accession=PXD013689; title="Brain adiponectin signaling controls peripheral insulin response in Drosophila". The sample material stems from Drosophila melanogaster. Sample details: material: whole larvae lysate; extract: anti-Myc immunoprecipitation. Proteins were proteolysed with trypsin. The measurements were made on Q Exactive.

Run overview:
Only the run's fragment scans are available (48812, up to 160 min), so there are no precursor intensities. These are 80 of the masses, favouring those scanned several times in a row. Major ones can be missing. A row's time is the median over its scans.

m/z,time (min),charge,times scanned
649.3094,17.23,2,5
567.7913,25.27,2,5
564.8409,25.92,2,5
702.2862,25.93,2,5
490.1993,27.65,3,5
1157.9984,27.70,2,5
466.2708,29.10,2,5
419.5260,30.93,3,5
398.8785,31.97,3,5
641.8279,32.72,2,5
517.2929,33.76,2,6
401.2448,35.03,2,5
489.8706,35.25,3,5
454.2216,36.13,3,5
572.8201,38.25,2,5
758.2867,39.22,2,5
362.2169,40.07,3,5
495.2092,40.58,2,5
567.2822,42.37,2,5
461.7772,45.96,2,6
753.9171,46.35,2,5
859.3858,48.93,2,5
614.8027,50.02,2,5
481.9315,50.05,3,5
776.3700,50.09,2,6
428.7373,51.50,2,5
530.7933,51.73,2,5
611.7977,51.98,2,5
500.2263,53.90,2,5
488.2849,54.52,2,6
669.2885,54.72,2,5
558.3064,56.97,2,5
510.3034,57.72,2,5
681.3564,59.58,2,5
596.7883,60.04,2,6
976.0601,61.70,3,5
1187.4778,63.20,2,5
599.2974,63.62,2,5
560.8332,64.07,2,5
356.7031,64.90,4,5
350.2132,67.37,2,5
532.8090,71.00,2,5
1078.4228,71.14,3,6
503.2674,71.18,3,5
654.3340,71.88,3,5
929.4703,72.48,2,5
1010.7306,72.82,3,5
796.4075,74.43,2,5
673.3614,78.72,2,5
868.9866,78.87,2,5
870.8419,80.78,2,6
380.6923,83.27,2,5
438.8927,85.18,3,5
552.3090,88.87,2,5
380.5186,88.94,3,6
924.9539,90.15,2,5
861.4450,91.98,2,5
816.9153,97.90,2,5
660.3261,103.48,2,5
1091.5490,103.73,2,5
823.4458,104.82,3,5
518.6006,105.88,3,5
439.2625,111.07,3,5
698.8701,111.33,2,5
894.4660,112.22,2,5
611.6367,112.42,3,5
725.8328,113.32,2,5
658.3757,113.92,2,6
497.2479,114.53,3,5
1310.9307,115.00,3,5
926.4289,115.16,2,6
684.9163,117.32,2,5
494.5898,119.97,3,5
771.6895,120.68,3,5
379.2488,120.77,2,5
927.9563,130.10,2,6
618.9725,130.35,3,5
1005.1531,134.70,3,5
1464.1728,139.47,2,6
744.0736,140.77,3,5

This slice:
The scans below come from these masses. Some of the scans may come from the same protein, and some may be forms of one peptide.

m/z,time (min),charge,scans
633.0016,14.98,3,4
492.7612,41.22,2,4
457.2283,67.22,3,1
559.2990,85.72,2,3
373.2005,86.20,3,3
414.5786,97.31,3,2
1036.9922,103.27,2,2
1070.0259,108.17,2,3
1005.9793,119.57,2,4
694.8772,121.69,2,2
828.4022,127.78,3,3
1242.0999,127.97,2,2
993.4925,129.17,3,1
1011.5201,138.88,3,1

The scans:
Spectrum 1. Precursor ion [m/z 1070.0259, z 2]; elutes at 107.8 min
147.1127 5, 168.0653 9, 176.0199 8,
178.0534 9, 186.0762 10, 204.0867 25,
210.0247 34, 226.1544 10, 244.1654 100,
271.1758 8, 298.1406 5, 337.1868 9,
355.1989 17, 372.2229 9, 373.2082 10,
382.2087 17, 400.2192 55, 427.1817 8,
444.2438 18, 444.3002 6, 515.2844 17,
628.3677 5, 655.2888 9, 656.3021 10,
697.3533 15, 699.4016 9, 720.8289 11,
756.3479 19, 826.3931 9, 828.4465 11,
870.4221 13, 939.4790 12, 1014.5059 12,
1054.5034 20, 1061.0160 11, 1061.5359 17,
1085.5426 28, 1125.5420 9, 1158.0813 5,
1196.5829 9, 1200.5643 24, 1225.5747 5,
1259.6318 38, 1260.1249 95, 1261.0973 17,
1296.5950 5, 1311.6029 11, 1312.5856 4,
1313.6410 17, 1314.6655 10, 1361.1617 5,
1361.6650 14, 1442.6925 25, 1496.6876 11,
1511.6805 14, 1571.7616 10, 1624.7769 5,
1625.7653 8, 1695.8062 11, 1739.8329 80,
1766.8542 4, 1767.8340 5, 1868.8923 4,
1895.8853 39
What each peak is: {"244.1654": "y(2)", "1739.8329": "y(17)", "400.2192": "b(4)", "1895.8853": "b(19)", "1085.5426": "y(11)", "1442.6925": "y(14)", "1200.5643": "y(12)", "1054.5034": "b(10)", "756.3479": "b(15)(2+)", "444.2438": "y(4)", "515.2844": "y(5)", "1313.6410": "y(13)", "382.2087": "b(4)-18", "355.1989": "y(3)-18", "697.3533": "b(7)", "1511.6805": "b(15)", "870.4221": "y(17)(2+)", "1014.5059": "y(10)", "939.4790": "b(9)", "1061.0160": "p-18(2+)", "720.8289": "b(14)(2+)", "1695.8062": "b(17)", "1311.6029": "b(13)", "828.4465": "y(8)", "226.1544": "y(2)-18", "1571.7616": "y(15)", "373.2082": "y(3)", "656.3021": "b(13)(2+)", "826.3931": "b(8)", "1196.5829": "b(12)", "699.4016": "y(7)", "655.2888": "int. PAEELD", "372.2229": "a(4)", "1125.5420": "b(11)", "1625.7653": "y(16)-17", "271.1758": "b(3)", "427.1817": "int. EPAE", "1624.7769": "b(16)", "147.1127": "y(1)", "628.3677": "y(6)", "298.1406": "int. AEP", "1868.8923": "y(18)", "1766.8542": "b(18)"}
Top candidate: KAAEPAEELDAADEALAAEPK (99%)
From: Elongation factor 1-gamma (eEF1gamma, Q9NJH0)

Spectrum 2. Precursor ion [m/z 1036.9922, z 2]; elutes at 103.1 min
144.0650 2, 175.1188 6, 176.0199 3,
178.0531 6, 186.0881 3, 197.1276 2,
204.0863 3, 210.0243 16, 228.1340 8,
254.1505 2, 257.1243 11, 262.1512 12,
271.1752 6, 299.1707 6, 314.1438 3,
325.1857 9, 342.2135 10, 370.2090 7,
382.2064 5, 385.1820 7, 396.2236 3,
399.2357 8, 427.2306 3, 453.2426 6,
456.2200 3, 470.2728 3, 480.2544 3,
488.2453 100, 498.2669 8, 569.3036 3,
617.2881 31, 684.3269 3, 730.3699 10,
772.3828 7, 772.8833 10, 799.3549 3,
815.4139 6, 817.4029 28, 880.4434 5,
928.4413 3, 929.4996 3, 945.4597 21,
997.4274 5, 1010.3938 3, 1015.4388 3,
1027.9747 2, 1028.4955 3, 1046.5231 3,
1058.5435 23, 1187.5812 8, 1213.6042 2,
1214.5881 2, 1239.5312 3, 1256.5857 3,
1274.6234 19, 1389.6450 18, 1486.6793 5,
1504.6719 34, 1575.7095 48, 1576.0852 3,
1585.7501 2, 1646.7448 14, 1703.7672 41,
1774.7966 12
What each peak is: {"488.2453": "y(4)", "1575.7095": "y(14)", "1703.7672": "y(16)", "1504.6719": "y(13)", "617.2881": "y(5)", "817.4029": "y(7)", "1058.5435": "y(9)", "945.4597": "y(8)", "1274.6234": "y(11)", "1389.6450": "y(12)", "1646.7448": "y(15)", "1774.7966": "y(17)", "262.1512": "y(2)", "257.1243": "int. GGAA", "730.3699": "y(6)", "342.2135": "a(5)", "228.1340": "b(3)", "1187.5812": "y(10)", "498.2669": "b(7)", "399.2357": "a(6)", "370.2090": "b(5)", "271.1752": "a(4)", "299.1707": "b(4)", "175.1188": "y(1)", "997.4274": "b(12)-18", "427.2306": "b(6)", "480.2544": "b(7)-18", "799.3549": "b(10)", "569.3036": "b(8)", "470.2728": "a(7)", "684.3269": "b(9)", "928.4413": "y(8)-17", "186.0881": "int. GGA", "1015.4388": "b(12)", "1027.9747": "p-18(2+)"}
Top candidate: LGGAAGAADDSELQSLEPESR (99%)
From: Msr-110, isoform C (Msr-110, Q8IQ63)

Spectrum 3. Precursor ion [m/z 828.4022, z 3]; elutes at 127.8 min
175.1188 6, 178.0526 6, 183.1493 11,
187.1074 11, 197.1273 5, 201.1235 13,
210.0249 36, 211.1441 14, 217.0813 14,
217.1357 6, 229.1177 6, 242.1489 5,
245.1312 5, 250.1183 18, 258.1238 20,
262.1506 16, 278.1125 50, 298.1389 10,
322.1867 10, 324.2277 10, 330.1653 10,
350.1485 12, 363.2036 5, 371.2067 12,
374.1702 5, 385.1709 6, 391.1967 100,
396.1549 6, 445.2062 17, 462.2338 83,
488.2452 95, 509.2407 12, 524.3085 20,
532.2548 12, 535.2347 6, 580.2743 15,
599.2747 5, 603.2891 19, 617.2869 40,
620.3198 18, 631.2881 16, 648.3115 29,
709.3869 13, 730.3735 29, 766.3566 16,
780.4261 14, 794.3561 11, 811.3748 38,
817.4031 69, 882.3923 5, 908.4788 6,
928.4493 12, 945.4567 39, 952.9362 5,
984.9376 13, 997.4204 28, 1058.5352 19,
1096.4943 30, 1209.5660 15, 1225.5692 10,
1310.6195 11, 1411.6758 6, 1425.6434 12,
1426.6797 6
Compared with scan 2, the neutral mass is about 410.21 Da heavier. The peaks in common include scan 2's y(1), y(2), y(4), y(5), y(6), y(7), y(8) and y(9). Moved by the same mass: that scan's b(4) to 709.3869 (b(8) here), b(5) to 780.4261 (b(9) here), b(7) to 908.4788 (b(11) here), b(10) to 1209.5660 (b(14) here), b(12) to 1425.6434 (b(16) here).
What each peak is: {"391.1967": "y(3)", "488.2452": "y(4)", "817.4031": "y(7)", "617.2869": "y(5)", "945.4567": "y(8)", "730.3735": "y(6)", "524.3085": "b(5)", "1058.5352": "y(9)", "262.1506": "y(2)", "1209.5660": "b(14)", "217.0813": "int. SE", "780.4261": "b(9)", "211.1441": "int. PL", "201.1235": "int. SL", "709.3869": "b(8)", "928.4493": "y(8)-17", "1425.6434": "b(16)", "183.1493": "int. PL-28", "330.1653": "int. SEL", "324.2277": "int. PLL", "298.1389": "b(3)", "175.1188": "y(1)", "908.4788": "b(11)", "374.1702": "y(3)-17", "599.2747": "y(5)-18", "242.1489": "int. LQ"}
Top candidate: AEPLLGGAAGAADDSELQSLEPESR (99%)
From: Msr-110, isoform C (Msr-110, Q8IQ63)

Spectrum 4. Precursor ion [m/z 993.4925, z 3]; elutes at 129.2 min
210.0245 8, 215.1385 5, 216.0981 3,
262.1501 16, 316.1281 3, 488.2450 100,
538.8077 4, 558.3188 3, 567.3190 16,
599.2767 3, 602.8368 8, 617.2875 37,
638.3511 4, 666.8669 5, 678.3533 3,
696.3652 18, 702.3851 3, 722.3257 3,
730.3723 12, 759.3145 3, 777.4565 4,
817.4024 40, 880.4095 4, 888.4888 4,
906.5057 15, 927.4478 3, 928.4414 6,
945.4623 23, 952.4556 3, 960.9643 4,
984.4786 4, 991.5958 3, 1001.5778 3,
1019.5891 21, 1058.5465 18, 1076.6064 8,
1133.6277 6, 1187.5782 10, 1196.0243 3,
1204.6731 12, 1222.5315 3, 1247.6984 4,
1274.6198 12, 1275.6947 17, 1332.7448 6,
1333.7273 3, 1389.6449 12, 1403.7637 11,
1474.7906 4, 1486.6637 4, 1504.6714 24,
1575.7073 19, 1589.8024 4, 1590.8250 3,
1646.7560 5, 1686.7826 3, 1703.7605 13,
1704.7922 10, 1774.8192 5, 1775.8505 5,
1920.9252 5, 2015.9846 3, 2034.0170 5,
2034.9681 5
Relative to scan 3, the neutral mass is about 495.27 Da heavier. Recurring here: scan 3's y(2), y(4), y(5), y(6), y(7), y(8) and y(9). Shifted by that mass: that scan's b(5) to 1019.5891 (b(9) here), b(8) to 1204.6731 (b(12) here), b(9) to 1275.6947 (b(13) here), b(11) to 1403.7637 (b(15) here), b(16) to 1920.9252 (b(20) here).
What each peak is: {"488.2450": "y(4)", "817.4024": "y(7)", "617.2875": "y(5)", "1504.6714": "y(13)", "945.4623": "y(8)", "1019.5891": "b(9)", "1575.7073": "y(14)", "696.3652": "b(6)", "1058.5465": "y(9)", "1275.6947": "b(13)", "567.3190": "b(5)", "262.1501": "y(2)", "906.5057": "b(8)", "1703.7605": "y(16)", "730.3723": "y(6)", "1204.6731": "b(12)", "1274.6198": "y(11)", "1389.6449": "y(12)", "1403.7637": "b(15)", "1187.5782": "y(10)", "602.8368": "b(12)(2+)", "1076.6064": "b(10)", "1133.6277": "b(11)", "928.4414": "y(8)-17", "1920.9252": "b(20)", "666.8669": "b(14)(2+)", "2034.0170": "b(21)", "1774.8192": "y(17)", "1646.7560": "y(15)", "215.1385": "a(2)", "1474.7906": "b(16)", "638.3511": "b(13)(2+)", "538.8077": "b(10)(2+)", "888.4888": "b(8)-18", "960.9643": "b(20)(2+)", "1486.6637": "y(13)-18", "702.3851": "b(15)(2+)", "991.5958": "a(9)", "599.2767": "y(5)-18", "1001.5778": "b(9)-18", "952.4556": "b(20)-17(2+)", "927.4478": "y(8)-18", "678.3533": "b(6)-18", "558.3188": "b(11)-18(2+)", "216.0981": "int. QS", "2015.9846": "b(21)-18"}
Top candidate: ELPRAEPLLGGAAGAADDSELQSLEPESR (99%)
From: Msr-110, isoform C (Msr-110, Q8IQ63)

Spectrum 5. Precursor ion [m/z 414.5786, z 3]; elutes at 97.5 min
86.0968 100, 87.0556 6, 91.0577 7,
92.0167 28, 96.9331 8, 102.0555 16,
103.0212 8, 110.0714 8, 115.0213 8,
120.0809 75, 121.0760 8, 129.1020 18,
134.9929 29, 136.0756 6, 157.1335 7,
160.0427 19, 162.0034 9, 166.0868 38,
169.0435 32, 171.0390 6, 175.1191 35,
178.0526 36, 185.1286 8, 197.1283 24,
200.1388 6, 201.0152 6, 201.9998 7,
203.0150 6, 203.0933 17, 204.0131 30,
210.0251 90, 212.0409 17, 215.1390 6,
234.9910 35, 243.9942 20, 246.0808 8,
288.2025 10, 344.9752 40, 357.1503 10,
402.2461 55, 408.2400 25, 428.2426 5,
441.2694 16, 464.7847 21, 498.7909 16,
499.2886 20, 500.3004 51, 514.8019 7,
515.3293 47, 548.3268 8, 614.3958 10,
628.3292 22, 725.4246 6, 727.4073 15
What each peak is: {"86.0968": "Imm-L/I", "402.2461": "y(3)", "515.3293": "y(4)", "175.1191": "y(1)", "628.3292": "b(6)", "499.2886": "b(5)", "102.0555": "Imm-E", "727.4073": "b(7)", "288.2025": "y(2)", "614.3958": "y(5)", "87.0556": "Imm-N", "725.4246": "y(6)-18", "428.2426": "b(4)"}
Top candidate: KGIEAEVINLR (99%)
From: Pyruvate dehydrogenase E1 component subunit beta, mitochondrial (Pdhb, Q7K5K3)

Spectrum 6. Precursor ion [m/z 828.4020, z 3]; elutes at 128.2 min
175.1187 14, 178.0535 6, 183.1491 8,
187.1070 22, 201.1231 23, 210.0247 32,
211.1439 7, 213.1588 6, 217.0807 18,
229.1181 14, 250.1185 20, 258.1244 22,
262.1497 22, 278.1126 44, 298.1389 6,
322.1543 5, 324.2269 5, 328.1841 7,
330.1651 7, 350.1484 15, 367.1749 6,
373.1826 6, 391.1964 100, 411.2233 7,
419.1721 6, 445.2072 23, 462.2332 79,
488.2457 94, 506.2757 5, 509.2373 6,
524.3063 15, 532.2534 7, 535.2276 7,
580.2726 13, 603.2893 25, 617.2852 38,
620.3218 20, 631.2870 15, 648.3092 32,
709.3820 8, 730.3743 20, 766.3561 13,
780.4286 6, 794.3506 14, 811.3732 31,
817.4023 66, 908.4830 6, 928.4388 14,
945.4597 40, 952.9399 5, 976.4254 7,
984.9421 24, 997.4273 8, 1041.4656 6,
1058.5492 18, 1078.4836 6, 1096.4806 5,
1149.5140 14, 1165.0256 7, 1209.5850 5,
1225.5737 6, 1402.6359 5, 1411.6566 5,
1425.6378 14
Same precursor as scan 3 and at about the same time. Shared peaks include that scan's y(2), y(3), y(4), y(5), y(6), y(7), y(8) and y(9).
What each peak is: {"391.1964": "y(3)", "488.2457": "y(4)", "817.4023": "y(7)", "945.4597": "y(8)", "617.2852": "y(5)", "201.1231": "int. SL", "262.1497": "y(2)", "730.3743": "y(6)", "217.0807": "int. SE", "1058.5492": "y(9)", "524.3063": "b(5)", "1425.6378": "b(16)", "175.1187": "y(1)", "928.4388": "y(8)-17", "183.1491": "int. PL-28", "709.3820": "b(8)", "330.1651": "int. SEL", "411.2233": "b(4)", "211.1439": "int. PL", "298.1389": "b(3)", "908.4830": "b(11)", "780.4286": "b(9)", "373.1826": "y(3)-18", "324.2269": "int. PLL", "1209.5850": "b(14)"}
Top candidate: AEPLLGGAAGAADDSELQSLEPESR (99%)
From: Msr-110, isoform C (Msr-110, Q8IQ63)

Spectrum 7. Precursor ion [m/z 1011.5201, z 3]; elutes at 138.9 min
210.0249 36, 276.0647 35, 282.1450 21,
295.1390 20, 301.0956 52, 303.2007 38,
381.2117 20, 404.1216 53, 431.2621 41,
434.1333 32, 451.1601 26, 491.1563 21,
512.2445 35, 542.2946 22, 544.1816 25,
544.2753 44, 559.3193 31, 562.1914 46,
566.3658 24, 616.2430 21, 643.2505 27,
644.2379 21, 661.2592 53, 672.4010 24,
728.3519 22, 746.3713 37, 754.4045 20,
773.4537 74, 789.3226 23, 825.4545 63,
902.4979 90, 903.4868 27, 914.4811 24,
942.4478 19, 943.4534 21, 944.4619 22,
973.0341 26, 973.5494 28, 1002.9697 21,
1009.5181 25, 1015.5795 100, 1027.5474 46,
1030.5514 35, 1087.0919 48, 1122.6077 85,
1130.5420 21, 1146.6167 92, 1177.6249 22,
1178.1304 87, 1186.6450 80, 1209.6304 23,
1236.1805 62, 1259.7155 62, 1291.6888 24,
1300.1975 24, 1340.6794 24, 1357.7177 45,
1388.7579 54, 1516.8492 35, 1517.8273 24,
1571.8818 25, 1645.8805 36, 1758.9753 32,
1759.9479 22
What each peak is: {"1015.5795": "y(9)", "1146.6167": "y(10)", "902.4979": "y(8)", "1178.1304": "y(21)-17(2+)", "1122.6077": "y(20)(2+)", "1186.6450": "y(21)(2+)", "773.4537": "y(7)", "1236.1805": "y(22)(2+)", "1259.7155": "y(11)", "1388.7579": "y(12)", "404.1216": "int. C(+57.02)DQ", "661.2592": "b(6)", "301.0956": "b(3)-18", "1087.0919": "y(19)(2+)", "562.1914": "b(5)", "1357.7177": "y(24)(2+)", "431.2621": "y(4)", "303.2007": "y(3)", "1645.8805": "y(14)", "276.0647": "int. C(+57.02)D", "1030.5514": "y(18)(2+)", "1516.8492": "y(13)", "1758.9753": "y(15)", "434.1333": "b(4)", "559.3193": "y(5)", "643.2505": "b(6)-18", "973.0341": "y(17)(2+)", "544.1816": "b(5)-18", "672.4010": "y(6)", "1300.1975": "y(23)(2+)", "1291.6888": "y(23)-17(2+)", "789.3226": "b(7)", "1177.6249": "y(21)-18(2+)", "542.2946": "y(5)-17", "1130.5420": "b(20)(2+)", "491.1563": "int. SC(+57.02)DQ", "644.2379": "b(6)-17"}
Top candidate: ASC(+57.02)DQVQALDSVLEKELMLETLQQVGK (90%)
From: Msr-110, isoform C (Msr-110, Q8IQ63)

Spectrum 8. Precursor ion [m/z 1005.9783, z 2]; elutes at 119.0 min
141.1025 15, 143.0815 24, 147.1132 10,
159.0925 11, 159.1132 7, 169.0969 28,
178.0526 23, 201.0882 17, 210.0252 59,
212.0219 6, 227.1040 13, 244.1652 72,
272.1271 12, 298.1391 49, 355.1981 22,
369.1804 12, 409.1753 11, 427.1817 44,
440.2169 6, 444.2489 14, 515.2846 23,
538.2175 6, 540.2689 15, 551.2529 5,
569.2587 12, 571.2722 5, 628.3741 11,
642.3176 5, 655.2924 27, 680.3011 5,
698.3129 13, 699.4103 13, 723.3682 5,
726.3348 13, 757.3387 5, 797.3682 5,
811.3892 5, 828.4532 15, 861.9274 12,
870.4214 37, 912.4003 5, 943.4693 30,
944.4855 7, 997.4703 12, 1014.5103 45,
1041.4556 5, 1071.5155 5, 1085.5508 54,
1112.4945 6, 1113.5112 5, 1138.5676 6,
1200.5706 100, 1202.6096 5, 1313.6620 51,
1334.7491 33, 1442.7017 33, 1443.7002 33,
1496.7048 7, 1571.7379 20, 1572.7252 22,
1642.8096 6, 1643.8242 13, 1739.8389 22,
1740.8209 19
Relative to scan 1, the neutral mass is about 128.10 Da lighter. The peaks in common include that scan's y(10), y(11), y(12), y(13), y(14), y(15), y(17) and y(17)(2+). Shifted by that mass: that scan's b(3) to 143.0815 (b(2) here), b(4) to 272.1271 (b(3) here), b(7) to 569.2587 (b(6) here), b(8) to 698.3129 (b(7) here), b(9) to 811.3892 (b(8) here).
What each peak is: {"1200.5706": "y(12)", "244.1652": "y(2)", "1085.5508": "y(11)", "1313.6620": "y(13)", "298.1391": "int. AEP", "1014.5103": "y(10)", "427.1817": "int. EPAE", "870.4214": "y(17)(2+)", "1443.7002": "y(14)+i", "1442.7017": "y(14)", "943.4693": "y(9)", "169.0969": "int. PA", "655.2924": "int. PAEELD", "143.0815": "b(2)", "515.2846": "y(5)", "355.1981": "y(3)-18", "1739.8389": "y(17)", "1571.7379": "y(15)", "201.0882": "int. AE", "540.2689": "int. PAEEL", "141.1025": "int. PA-28", "828.4532": "y(8)", "444.2489": "y(4)", "698.3129": "b(7)", "699.4103": "y(7)", "227.1040": "int. EP", "569.2587": "b(6)", "272.1271": "b(3)", "369.1804": "b(4)", "997.4703": "p-17(2+)", "628.3741": "y(6)", "147.1132": "y(1)", "1496.7048": "b(15)", "440.2169": "b(5)", "1642.8096": "y(16)", "680.3011": "b(7)-18", "551.2529": "b(6)-18", "811.3892": "b(8)"}
Top candidate: AAEPAEELDAADEALAAEPK (99%)
From: Elongation factor 1-gamma (eEF1gamma, Q9NJH0)

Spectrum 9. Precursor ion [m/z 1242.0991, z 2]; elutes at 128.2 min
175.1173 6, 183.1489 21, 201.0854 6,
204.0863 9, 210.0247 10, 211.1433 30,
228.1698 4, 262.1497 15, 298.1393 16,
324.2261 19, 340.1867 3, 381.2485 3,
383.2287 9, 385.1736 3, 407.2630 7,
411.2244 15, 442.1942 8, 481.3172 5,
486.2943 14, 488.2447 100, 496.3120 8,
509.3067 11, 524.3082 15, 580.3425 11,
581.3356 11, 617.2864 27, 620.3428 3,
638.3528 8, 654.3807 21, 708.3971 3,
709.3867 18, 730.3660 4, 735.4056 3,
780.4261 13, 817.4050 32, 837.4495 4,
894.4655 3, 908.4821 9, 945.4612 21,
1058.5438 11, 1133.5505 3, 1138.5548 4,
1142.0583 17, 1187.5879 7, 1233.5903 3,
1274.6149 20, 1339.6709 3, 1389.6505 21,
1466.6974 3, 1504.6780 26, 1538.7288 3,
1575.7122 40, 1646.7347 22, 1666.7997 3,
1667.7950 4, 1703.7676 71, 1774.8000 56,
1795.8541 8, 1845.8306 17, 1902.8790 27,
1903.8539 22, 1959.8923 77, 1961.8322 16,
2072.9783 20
The same neutral mass as scan 6, at another charge and at about the same time. Recurring here: scan 6's y(1), y(2), y(4), y(5), y(6), y(7), y(8) and y(9).
What each peak is: {"488.2447": "y(4)", "1959.8923": "y(20)", "1703.7676": "y(16)", "1774.8000": "y(17)", "1575.7122": "y(14)", "817.4050": "y(7)", "211.1433": "int. PL", "617.2864": "y(5)", "1902.8790": "y(19)", "1504.6780": "y(13)", "1646.7347": "y(15)", "183.1489": "int. PL-28", "945.4612": "y(8)", "1389.6505": "y(12)", "2072.9783": "y(21)", "1274.6149": "y(11)", "324.2261": "int. PLL", "709.3867": "b(8)", "1142.0583": "y(23)(2+)", "1845.8306": "y(18)", "298.1393": "b(3)", "411.2244": "b(4)", "262.1497": "y(2)", "524.3082": "b(5)", "780.4261": "b(9)", "581.3356": "b(6)", "1058.5438": "y(9)", "509.3067": "int. PLLGGA", "908.4821": "b(11)", "383.2287": "a(4)", "638.3528": "b(7)", "496.3120": "a(5)", "1187.5879": "y(10)", "201.0854": "b(2)", "175.1173": "y(1)", "730.3660": "y(6)", "1667.7950": "b(18)+i", "837.4495": "b(10)", "381.2485": "int. PLLG", "340.1867": "int. EPL", "1666.7997": "b(18)", "1233.5903": "p-17(2+)", "1133.5505": "y(23)-17(2+)", "1538.7288": "b(17)", "620.3428": "b(7)-18"}
Top candidate: AEPLLGGAAGAADDSELQSLEPESR (99%)
From: Msr-110, isoform C (Msr-110, Q8IQ63)

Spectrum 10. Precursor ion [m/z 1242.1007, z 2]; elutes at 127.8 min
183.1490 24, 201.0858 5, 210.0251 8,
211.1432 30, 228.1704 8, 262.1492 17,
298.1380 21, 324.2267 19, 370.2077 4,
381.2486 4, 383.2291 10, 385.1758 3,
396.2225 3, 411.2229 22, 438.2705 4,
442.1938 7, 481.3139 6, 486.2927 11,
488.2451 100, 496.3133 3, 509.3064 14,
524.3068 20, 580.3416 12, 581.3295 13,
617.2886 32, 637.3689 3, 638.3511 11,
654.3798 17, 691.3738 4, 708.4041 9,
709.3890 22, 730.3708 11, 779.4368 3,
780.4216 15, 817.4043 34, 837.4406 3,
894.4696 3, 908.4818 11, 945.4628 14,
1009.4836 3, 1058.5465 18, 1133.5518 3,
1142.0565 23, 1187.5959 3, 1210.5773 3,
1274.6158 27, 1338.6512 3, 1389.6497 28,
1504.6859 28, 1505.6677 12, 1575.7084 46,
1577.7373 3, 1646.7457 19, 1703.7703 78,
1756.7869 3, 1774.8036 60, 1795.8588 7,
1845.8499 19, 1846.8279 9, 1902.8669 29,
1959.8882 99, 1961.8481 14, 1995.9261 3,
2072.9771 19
Same neutral mass as scan 3, at another charge and at about the same time. Recurring here: that scan's b(11), y(2), y(4), y(5), y(6), y(7), y(8) and y(9).
What each peak is: {"488.2451": "y(4)", "1959.8882": "y(20)", "1703.7703": "y(16)", "1774.8036": "y(17)", "1575.7084": "y(14)", "817.4043": "y(7)", "617.2886": "y(5)", "211.1432": "int. PL", "1902.8669": "y(19)", "1504.6859": "y(13)", "1389.6497": "y(12)", "1274.6158": "y(11)", "183.1490": "int. PL-28", "1142.0565": "y(23)(2+)", "709.3890": "b(8)", "411.2229": "b(4)", "298.1380": "b(3)", "524.3068": "b(5)", "2072.9771": "y(21)", "1845.8499": "y(18)", "1646.7457": "y(15)", "324.2267": "int. PLL", "1058.5465": "y(9)", "262.1492": "y(2)", "780.4216": "b(9)", "509.3064": "int. PLLGGA", "945.4628": "y(8)", "581.3295": "b(6)", "908.4818": "b(11)", "638.3511": "b(7)", "730.3708": "y(6)", "383.2291": "a(4)", "201.0858": "b(2)", "381.2486": "int. PLLG", "691.3738": "b(8)-18", "438.2705": "int. PLLGG", "1133.5518": "y(23)-17(2+)", "496.3133": "a(5)", "1756.7869": "y(17)-18", "1187.5959": "y(10)", "837.4406": "b(10)"}
Top candidate: AEPLLGGAAGAADDSELQSLEPESR (99%)
From: Msr-110, isoform C (Msr-110, Q8IQ63)

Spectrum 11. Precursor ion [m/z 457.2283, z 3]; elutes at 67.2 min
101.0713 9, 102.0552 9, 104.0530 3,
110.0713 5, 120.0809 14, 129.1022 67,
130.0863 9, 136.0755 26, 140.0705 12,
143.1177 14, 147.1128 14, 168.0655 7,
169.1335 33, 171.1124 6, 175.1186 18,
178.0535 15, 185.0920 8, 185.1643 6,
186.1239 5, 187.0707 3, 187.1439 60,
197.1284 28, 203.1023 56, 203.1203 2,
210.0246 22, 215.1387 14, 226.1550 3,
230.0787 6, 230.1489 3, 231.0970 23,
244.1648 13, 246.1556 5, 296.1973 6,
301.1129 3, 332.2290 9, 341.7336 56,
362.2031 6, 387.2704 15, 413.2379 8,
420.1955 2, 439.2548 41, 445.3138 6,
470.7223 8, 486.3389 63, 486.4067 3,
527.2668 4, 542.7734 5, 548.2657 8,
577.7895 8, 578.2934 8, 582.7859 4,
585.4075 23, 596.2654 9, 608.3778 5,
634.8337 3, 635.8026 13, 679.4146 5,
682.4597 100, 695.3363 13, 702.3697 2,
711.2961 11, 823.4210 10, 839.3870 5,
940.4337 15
What each peak is: {"129.1022": "y(1)-18", "147.1128": "y(1)", "143.1177": "a(2)", "120.0809": "Imm-F", "635.8026": "y(11)(2+)", "695.3363": "y(6)", "823.4210": "y(7)", "130.0863": "y(1)-17", "102.0552": "Imm-E", "548.2657": "y(5)", "171.1124": "b(2)", "362.2031": "y(3)", "542.7734": "y(9)(2+)"}
Top candidate: VADNFKFGETNK (90%)
From: Elongation factor 1-gamma (eEF1gamma, Q9NJH0)

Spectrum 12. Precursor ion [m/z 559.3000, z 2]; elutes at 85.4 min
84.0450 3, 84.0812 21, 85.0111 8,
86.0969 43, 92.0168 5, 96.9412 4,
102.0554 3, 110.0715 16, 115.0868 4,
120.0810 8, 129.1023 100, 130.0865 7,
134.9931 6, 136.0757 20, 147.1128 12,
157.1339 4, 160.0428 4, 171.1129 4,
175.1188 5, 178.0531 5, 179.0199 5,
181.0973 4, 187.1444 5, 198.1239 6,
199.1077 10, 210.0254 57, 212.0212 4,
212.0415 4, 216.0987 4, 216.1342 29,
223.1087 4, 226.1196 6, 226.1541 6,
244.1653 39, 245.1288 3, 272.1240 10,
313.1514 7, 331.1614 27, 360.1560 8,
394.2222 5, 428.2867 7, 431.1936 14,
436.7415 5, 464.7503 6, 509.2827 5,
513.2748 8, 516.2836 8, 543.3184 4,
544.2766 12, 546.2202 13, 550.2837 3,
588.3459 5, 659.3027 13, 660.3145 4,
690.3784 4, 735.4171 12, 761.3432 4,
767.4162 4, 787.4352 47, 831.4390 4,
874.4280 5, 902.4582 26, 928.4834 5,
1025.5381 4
What each peak is: {"129.1023": "y(1)-18", "787.4352": "y(7)", "86.0969": "Imm-L/I", "244.1653": "y(2)", "216.1342": "b(2)", "331.1614": "b(3)", "902.4582": "y(8)", "84.0812": "Imm-K-17", "431.1936": "int. PFDA", "147.1128": "y(1)", "544.2766": "int. PFDAL", "199.1077": "b(2)-17", "360.1560": "int. DPF", "120.0810": "Imm-F", "313.1514": "b(3)-18", "428.2867": "y(4)", "130.0865": "y(1)-17", "198.1239": "b(2)-18", "226.1541": "y(2)-18", "394.2222": "y(7)(2+)", "874.4280": "b(8)", "543.3184": "y(5)", "690.3784": "y(6)", "761.3432": "b(7)"}
Top candidate: SKDPFDALPK (99%)
From: Elongation factor 1-gamma (eEF1gamma, Q9NJH0)

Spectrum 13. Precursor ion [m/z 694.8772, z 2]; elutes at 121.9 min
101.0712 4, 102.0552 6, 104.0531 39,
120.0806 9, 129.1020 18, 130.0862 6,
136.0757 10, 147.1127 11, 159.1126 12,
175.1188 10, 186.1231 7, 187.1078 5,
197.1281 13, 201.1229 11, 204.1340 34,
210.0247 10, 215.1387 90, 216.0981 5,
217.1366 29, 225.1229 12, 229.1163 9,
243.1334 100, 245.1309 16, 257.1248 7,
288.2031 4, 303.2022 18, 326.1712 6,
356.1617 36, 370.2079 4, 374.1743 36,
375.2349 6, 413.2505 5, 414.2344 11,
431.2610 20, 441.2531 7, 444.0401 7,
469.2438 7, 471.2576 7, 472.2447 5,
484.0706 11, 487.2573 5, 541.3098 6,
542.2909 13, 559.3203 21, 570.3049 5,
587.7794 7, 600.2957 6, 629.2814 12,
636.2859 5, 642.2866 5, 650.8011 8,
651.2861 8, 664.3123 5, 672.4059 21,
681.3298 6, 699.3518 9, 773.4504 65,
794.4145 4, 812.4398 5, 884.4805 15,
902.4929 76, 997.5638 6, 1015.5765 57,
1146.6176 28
Against scan 7, this peptide measures about 1643.80 Da lighter. The peaks in common include that scan's y(3), y(4), y(5), y(6), y(7), y(8), y(9) and y(10).
What each peak is: {"243.1334": "b(2)", "215.1387": "a(2)", "902.4929": "y(8)", "773.4504": "y(7)", "1015.5765": "y(9)", "104.0531": "Imm-M", "356.1617": "b(3)-18", "374.1743": "b(3)", "204.1340": "y(2)", "217.1366": "int. LM-28", "1146.6176": "y(10)", "672.4059": "y(6)", "559.3203": "y(5)", "431.2610": "y(4)", "303.2022": "y(3)", "129.1020": "y(1)-18", "245.1309": "int. LM", "884.4805": "y(8)-18", "542.2909": "y(5)-17", "225.1229": "b(2)-18", "147.1127": "y(1)", "414.2344": "y(4)-17", "469.2438": "b(4)-18", "186.1231": "y(2)-18", "471.2576": "int. TLQQ", "257.1248": "int. QQ", "130.0862": "y(1)-17", "102.0552": "a(1)", "997.5638": "y(9)-18", "413.2505": "y(4)-18", "187.1078": "y(2)-17", "487.2573": "b(4)", "101.0712": "Imm-Q", "370.2079": "int. LQQ"}
Top candidate: ELMLETLQQVGK (99%)
From: Msr-110, isoform C (Msr-110, Q8IQ63)

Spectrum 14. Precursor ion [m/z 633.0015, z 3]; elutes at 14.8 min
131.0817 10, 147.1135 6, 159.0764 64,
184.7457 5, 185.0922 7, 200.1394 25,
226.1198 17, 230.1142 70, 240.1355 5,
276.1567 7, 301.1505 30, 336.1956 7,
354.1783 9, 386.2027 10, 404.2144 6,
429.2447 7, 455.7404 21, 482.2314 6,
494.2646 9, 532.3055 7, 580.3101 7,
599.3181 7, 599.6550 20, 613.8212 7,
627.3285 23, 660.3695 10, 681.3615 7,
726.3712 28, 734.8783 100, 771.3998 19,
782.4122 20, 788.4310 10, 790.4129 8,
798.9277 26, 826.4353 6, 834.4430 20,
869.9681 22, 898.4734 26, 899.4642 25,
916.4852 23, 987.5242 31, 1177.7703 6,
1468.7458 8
What each peak is: {"734.8783": "y(12)(2+)", "230.1142": "b(3)", "159.0764": "b(2)", "987.5242": "y(8)", "301.1505": "b(4)", "726.3712": "y(12)-17(2+)", "898.4734": "y(16)(2+)", "798.9277": "y(13)(2+)", "200.1394": "int. AK", "899.4642": "y(7)-17", "627.3285": "p-17(3+)", "916.4852": "y(7)", "869.9681": "y(15)(2+)", "455.7404": "b(9)(2+)", "834.4430": "y(14)(2+)", "782.4122": "b(8)", "771.3998": "y(6)-17", "226.1198": "int. PQ", "386.2027": "y(3)-18", "131.0817": "a(2)", "788.4310": "y(6)", "660.3695": "y(5)", "354.1783": "int. PQQ", "494.2646": "y(8)(2+)", "790.4129": "y(13)-17(2+)", "1468.7458": "y(12)", "429.2447": "b(5)", "532.3055": "y(4)", "276.1567": "y(2)", "580.3101": "y(15)(3+)", "599.3181": "y(16)(3+)", "404.2144": "y(3)", "147.1135": "y(1)"}
Top candidate: TGAAKPQQQAQQQKQEK (99%)
From: Elongation factor 1-gamma (eEF1gamma, Q9NJH0)

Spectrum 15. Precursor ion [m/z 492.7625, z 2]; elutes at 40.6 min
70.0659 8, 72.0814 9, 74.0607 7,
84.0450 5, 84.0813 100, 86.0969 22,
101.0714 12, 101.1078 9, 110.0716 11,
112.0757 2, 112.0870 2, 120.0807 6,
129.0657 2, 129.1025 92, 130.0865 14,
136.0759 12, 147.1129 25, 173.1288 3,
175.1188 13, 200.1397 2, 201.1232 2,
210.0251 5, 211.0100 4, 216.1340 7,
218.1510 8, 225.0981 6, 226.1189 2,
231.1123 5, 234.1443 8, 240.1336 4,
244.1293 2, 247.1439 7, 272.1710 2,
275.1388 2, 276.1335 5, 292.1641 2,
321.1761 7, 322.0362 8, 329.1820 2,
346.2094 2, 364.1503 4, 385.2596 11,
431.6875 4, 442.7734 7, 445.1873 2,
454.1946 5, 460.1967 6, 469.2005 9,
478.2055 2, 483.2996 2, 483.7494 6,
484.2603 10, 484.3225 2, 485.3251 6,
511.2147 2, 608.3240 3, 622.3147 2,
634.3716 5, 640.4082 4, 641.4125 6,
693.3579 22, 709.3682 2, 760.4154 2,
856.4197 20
What each peak is: {"84.0813": "Imm-K-17", "129.1025": "y(1)-18", "147.1129": "y(1)", "693.3579": "y(6)", "856.4197": "y(7)", "130.0865": "y(1)-17", "136.0759": "Imm-Y", "101.0714": "Imm-Q", "101.1078": "a(1)", "218.1510": "y(2)", "247.1439": "y(4)(2+)", "120.0807": "Imm-F", "483.7494": "p-18(2+)", "84.0450": "Imm-E-18", "364.1503": "int. YAE", "201.1232": "y(2)-17", "292.1641": "b(2)", "200.1397": "y(2)-18", "329.1820": "y(3)-17", "275.1388": "b(2)-17", "346.2094": "y(3)", "622.3147": "y(5)"}
Top candidate: KYAEFQAK (99%)
From: Elongation factor 1-gamma (eEF1gamma, Q9NJH0)

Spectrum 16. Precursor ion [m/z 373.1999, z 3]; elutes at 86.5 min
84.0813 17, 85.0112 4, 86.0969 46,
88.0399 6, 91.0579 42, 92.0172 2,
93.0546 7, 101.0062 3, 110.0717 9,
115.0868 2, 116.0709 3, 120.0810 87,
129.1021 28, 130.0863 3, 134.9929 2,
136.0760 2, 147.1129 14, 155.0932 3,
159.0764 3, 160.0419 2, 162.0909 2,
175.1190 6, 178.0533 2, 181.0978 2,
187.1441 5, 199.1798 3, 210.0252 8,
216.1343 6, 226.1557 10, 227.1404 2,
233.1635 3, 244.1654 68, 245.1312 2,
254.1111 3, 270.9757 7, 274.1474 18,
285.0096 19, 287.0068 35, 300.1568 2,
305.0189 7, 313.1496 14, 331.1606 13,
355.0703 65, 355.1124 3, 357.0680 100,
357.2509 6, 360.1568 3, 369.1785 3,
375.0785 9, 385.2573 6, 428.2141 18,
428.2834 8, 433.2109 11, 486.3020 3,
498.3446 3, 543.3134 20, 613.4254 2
The same neutral mass as scan 12, in a different charge state. Recurring here: that scan's b(2), b(3), y(1), y(2), y(4) and y(5).
What each peak is: {"120.0810": "Imm-F", "244.1654": "y(2)", "86.0969": "Imm-L/I", "129.1021": "y(1)-18", "543.3134": "y(5)", "428.2141": "b(4)", "84.0813": "Imm-K-17", "147.1129": "y(1)", "313.1496": "b(3)-18", "331.1606": "b(3)", "226.1557": "y(2)-18", "428.2834": "y(4)", "216.1343": "b(2)", "88.0399": "Imm-D", "357.2509": "y(3)", "130.0863": "y(1)-17", "360.1568": "int. DPF", "300.1568": "int. DAL", "227.1404": "y(2)-17"}
Top candidate: SKDPFDALPK (99%)
From: Elongation factor 1-gamma (eEF1gamma, Q9NJH0)

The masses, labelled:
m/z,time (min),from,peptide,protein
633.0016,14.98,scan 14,TGAAKPQQQAQQQKQEK,eEF1gamma
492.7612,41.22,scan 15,KYAEFQAK,eEF1gamma
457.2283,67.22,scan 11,VADNFKFGETNK,eEF1gamma
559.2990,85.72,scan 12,SKDPFDALPK,eEF1gamma
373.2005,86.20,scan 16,SKDPFDALPK,eEF1gamma
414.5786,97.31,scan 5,KGIEAEVINLR,Pdhb
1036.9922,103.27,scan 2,LGGAAGAADDSELQSLEPESR,Msr-110
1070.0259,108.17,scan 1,KAAEPAEELDAADEALAAEPK,eEF1gamma
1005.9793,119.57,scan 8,AAEPAEELDAADEALAAEPK,eEF1gamma
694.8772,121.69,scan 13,ELMLETLQQVGK,Msr-110
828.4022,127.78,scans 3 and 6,AEPLLGGAAGAADDSELQSLEPESR,Msr-110
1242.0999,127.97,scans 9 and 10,AEPLLGGAAGAADDSELQSLEPESR,Msr-110
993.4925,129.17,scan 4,ELPRAEPLLGGAAGAADDSELQSLEPESR,Msr-110
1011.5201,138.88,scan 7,ASC(+57.02)DQVQALDSVLEKELMLETLQQVGK,Msr-110

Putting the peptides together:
- Scans 1, 8, 11, 12, 14, 15 and 16: 6 peptides of Elongation factor 1-gamma (eEF1gamma, Q9NJH0). These scans cover residues 31-42, 216-240 and 251-281 of its 431 residues.
- Scans 2, 3, 4, 6, 7, 9, 10 and 13: 5 peptides of Msr-110, isoform C (Msr-110, Q8IQ63). These scans cover residues 89-144 of its 625 residues.